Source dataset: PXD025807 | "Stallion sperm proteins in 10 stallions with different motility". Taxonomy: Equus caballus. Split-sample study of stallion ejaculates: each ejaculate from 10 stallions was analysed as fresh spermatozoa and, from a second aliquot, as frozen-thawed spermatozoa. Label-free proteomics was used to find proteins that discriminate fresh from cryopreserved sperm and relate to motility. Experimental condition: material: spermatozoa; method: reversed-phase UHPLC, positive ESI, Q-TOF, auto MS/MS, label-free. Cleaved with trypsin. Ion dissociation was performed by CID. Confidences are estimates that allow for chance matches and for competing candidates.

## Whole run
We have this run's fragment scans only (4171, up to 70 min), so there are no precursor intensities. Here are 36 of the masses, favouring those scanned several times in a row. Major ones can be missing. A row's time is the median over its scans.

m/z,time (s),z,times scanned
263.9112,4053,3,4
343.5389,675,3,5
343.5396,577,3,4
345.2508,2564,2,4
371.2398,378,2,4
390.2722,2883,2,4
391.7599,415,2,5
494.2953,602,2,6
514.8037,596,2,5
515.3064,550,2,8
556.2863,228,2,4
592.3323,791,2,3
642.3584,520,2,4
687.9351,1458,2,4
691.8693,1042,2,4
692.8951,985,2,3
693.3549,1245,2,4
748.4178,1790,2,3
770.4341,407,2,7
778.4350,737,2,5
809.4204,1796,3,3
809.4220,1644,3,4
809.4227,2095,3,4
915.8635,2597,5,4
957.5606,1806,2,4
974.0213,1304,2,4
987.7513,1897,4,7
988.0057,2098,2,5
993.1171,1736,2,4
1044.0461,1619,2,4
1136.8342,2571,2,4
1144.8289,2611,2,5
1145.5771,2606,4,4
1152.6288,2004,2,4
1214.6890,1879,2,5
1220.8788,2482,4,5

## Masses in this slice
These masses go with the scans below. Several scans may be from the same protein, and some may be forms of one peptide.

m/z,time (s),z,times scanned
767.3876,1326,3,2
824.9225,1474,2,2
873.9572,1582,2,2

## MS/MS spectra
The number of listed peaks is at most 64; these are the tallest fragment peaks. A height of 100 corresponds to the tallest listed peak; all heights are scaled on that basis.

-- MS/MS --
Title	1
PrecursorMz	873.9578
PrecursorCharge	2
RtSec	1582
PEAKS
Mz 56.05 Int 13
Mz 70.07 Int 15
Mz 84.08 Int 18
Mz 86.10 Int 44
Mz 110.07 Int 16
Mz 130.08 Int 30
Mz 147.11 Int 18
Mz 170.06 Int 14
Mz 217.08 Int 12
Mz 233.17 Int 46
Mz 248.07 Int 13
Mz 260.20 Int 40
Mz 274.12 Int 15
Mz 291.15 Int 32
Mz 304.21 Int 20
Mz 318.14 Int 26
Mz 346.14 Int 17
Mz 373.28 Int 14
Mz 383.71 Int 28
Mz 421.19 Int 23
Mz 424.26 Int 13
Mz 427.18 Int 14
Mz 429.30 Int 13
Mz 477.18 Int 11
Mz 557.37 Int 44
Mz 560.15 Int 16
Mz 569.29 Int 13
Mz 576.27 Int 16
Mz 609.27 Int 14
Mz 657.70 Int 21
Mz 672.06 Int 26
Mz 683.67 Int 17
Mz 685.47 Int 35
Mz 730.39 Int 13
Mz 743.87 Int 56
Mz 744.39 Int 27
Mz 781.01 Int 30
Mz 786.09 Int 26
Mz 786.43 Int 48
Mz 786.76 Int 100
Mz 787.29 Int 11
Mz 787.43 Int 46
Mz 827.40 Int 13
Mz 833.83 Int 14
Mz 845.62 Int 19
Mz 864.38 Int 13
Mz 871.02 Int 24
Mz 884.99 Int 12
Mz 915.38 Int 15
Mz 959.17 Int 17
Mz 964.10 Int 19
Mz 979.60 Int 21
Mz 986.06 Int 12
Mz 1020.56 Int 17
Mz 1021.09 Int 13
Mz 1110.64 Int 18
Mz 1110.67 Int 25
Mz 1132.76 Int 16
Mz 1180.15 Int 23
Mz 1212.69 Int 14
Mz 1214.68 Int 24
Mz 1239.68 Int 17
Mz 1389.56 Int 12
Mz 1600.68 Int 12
Labelled peaks:
y1: 147.11
y2: 260.20
y3: 373.28
y5: 557.37
y6: 685.47
y8: 979.60
y9: 1110.64
y10: 1239.68
y12^2+: 743.87
b3: 421.19
b7: 915.38
y1-NH3: 130.08
a2: 233.17
Imm-P: 70.07
Imm-K-NH3: 84.08
Imm-L/I: 86.10
Peptide matches:
#1 FLC(+57.02)SEMFFKPSLIK | 99%

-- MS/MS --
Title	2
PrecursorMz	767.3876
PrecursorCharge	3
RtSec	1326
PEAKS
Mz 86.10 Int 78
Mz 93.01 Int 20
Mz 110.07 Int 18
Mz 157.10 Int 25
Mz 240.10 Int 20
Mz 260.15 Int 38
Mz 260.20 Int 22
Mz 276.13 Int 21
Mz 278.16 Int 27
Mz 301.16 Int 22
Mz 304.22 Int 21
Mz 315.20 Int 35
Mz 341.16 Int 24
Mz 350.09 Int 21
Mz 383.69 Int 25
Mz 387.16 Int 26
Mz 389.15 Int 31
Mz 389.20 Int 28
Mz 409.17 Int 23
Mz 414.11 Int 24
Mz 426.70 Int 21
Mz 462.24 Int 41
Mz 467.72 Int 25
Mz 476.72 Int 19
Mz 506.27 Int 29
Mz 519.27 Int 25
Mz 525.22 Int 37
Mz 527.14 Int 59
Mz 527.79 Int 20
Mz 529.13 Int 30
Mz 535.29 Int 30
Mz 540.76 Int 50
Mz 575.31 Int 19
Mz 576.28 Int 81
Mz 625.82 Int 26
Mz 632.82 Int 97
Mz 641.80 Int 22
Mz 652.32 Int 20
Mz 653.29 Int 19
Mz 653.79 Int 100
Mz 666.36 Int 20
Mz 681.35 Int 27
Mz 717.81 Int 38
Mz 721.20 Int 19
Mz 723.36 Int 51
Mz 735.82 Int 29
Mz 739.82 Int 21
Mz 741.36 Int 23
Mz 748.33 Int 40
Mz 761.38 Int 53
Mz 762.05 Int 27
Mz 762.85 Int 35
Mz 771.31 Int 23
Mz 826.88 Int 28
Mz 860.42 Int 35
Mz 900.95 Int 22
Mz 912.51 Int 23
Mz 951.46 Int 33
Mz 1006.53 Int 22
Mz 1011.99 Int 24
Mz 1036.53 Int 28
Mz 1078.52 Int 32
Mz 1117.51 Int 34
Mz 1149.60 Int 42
Labelled peaks:
y2: 278.16
y4: 535.29
y8: 1036.53
y9: 1149.60
y9^2+: 575.31
y17^3+: 681.35
b4: 387.16
b6: 652.32
b7: 723.36
b8^2+: 426.70
b9: 951.46
b10^2+: 540.76
b11^2+: 576.28
b12^2+: 632.82
b14^2+: 762.85
b15^2+: 826.88
b18^2+: 1011.99
y2-H2O: 260.15
b9-NH3^2+: 467.72
precursor-H2O^3+: 761.38
internal MEQ: 389.15
Imm-L/I: 86.10
Imm-H: 110.07
Peptide matches:
#1 SGNQHKAEVEAIMEQLKEMK | 99%

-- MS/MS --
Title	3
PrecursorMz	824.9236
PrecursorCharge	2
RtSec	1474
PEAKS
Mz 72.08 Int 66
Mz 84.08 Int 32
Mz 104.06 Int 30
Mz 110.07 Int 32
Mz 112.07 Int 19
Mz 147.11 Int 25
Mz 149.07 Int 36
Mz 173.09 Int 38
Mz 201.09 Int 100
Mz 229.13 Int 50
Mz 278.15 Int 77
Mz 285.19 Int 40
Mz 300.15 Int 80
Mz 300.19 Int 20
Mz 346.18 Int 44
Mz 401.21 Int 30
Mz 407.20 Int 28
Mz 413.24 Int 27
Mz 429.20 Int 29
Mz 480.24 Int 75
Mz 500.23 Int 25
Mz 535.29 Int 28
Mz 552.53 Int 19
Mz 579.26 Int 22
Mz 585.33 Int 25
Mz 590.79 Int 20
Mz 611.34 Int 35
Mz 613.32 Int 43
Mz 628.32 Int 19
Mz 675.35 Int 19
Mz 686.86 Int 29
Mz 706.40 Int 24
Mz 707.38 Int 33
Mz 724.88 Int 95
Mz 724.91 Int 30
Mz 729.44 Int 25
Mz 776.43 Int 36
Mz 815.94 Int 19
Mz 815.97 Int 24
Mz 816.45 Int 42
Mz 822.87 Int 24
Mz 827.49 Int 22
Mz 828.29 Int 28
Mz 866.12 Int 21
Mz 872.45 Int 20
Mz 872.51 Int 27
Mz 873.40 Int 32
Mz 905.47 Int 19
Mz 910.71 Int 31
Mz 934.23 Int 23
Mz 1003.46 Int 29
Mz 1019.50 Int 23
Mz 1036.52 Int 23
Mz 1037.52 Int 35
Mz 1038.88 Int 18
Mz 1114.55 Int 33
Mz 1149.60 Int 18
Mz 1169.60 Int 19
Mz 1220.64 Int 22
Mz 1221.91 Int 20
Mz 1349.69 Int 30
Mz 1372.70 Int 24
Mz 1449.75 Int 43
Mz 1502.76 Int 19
Against scan 2, this peptide measures about 651.31 Da lighter. Recurring here: scan 2's y2, y4, y8 and y9. Shifted by that mass: scan 2's b9 to 300.15 (b3 here).
Labelled peaks:
y1: 147.11
y2: 278.15
y3: 407.20
y4: 535.29
y6: 776.43
y7: 905.47
y8: 1036.52
y9: 1149.60
y10: 1220.64
y11: 1349.69
y11^2+: 675.35
y12^2+: 724.88
b2: 201.09
b3: 300.15
b4: 429.20
b5: 500.23
b6: 613.32
b8: 873.40
b10: 1114.55
y8-NH3: 1019.50
a2: 173.09
a4: 401.21
a6: 585.33
Imm-V: 72.08
Imm-K-NH3: 84.08
Peptide matches:
#1 AEVEAIMEQLKEMK | 99%

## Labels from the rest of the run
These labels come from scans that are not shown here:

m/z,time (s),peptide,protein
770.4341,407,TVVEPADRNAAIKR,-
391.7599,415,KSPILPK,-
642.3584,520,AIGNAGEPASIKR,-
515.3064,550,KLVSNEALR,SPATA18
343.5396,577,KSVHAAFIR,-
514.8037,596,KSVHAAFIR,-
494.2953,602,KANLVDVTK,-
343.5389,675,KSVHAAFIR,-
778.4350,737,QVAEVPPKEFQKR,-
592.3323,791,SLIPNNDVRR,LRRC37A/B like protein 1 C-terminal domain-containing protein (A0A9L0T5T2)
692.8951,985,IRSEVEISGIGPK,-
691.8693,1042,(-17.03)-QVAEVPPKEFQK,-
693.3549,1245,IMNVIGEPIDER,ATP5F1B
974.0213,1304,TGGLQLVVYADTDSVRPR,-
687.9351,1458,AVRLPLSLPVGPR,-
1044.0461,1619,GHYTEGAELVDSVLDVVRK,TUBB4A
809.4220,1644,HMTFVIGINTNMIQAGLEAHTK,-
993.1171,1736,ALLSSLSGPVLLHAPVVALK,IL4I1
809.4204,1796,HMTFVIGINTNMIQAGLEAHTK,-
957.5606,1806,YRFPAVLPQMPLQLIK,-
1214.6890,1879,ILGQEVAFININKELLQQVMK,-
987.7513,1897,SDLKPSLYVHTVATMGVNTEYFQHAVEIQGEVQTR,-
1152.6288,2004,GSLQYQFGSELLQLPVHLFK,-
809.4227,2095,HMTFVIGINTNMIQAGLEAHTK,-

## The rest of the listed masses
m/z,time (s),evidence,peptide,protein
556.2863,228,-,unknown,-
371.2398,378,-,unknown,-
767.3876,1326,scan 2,SGNQHKAEVEAIMEQLKEMK,ODF2
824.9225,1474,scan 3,AEVEAIMEQLKEMK,ODF2
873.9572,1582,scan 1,FLC(+57.02)SEMFFKPSLIK,ACTL7A
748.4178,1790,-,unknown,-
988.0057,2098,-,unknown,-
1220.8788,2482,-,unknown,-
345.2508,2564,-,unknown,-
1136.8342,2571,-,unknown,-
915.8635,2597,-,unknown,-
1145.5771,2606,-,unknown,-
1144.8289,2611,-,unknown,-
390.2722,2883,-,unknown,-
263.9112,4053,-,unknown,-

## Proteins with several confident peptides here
- Scans 2 and 3: 2 peptides of Outer dense fiber protein 2 (ODF2, A0A3Q2H439). These scans cover residues 456-475 of its 912 residues.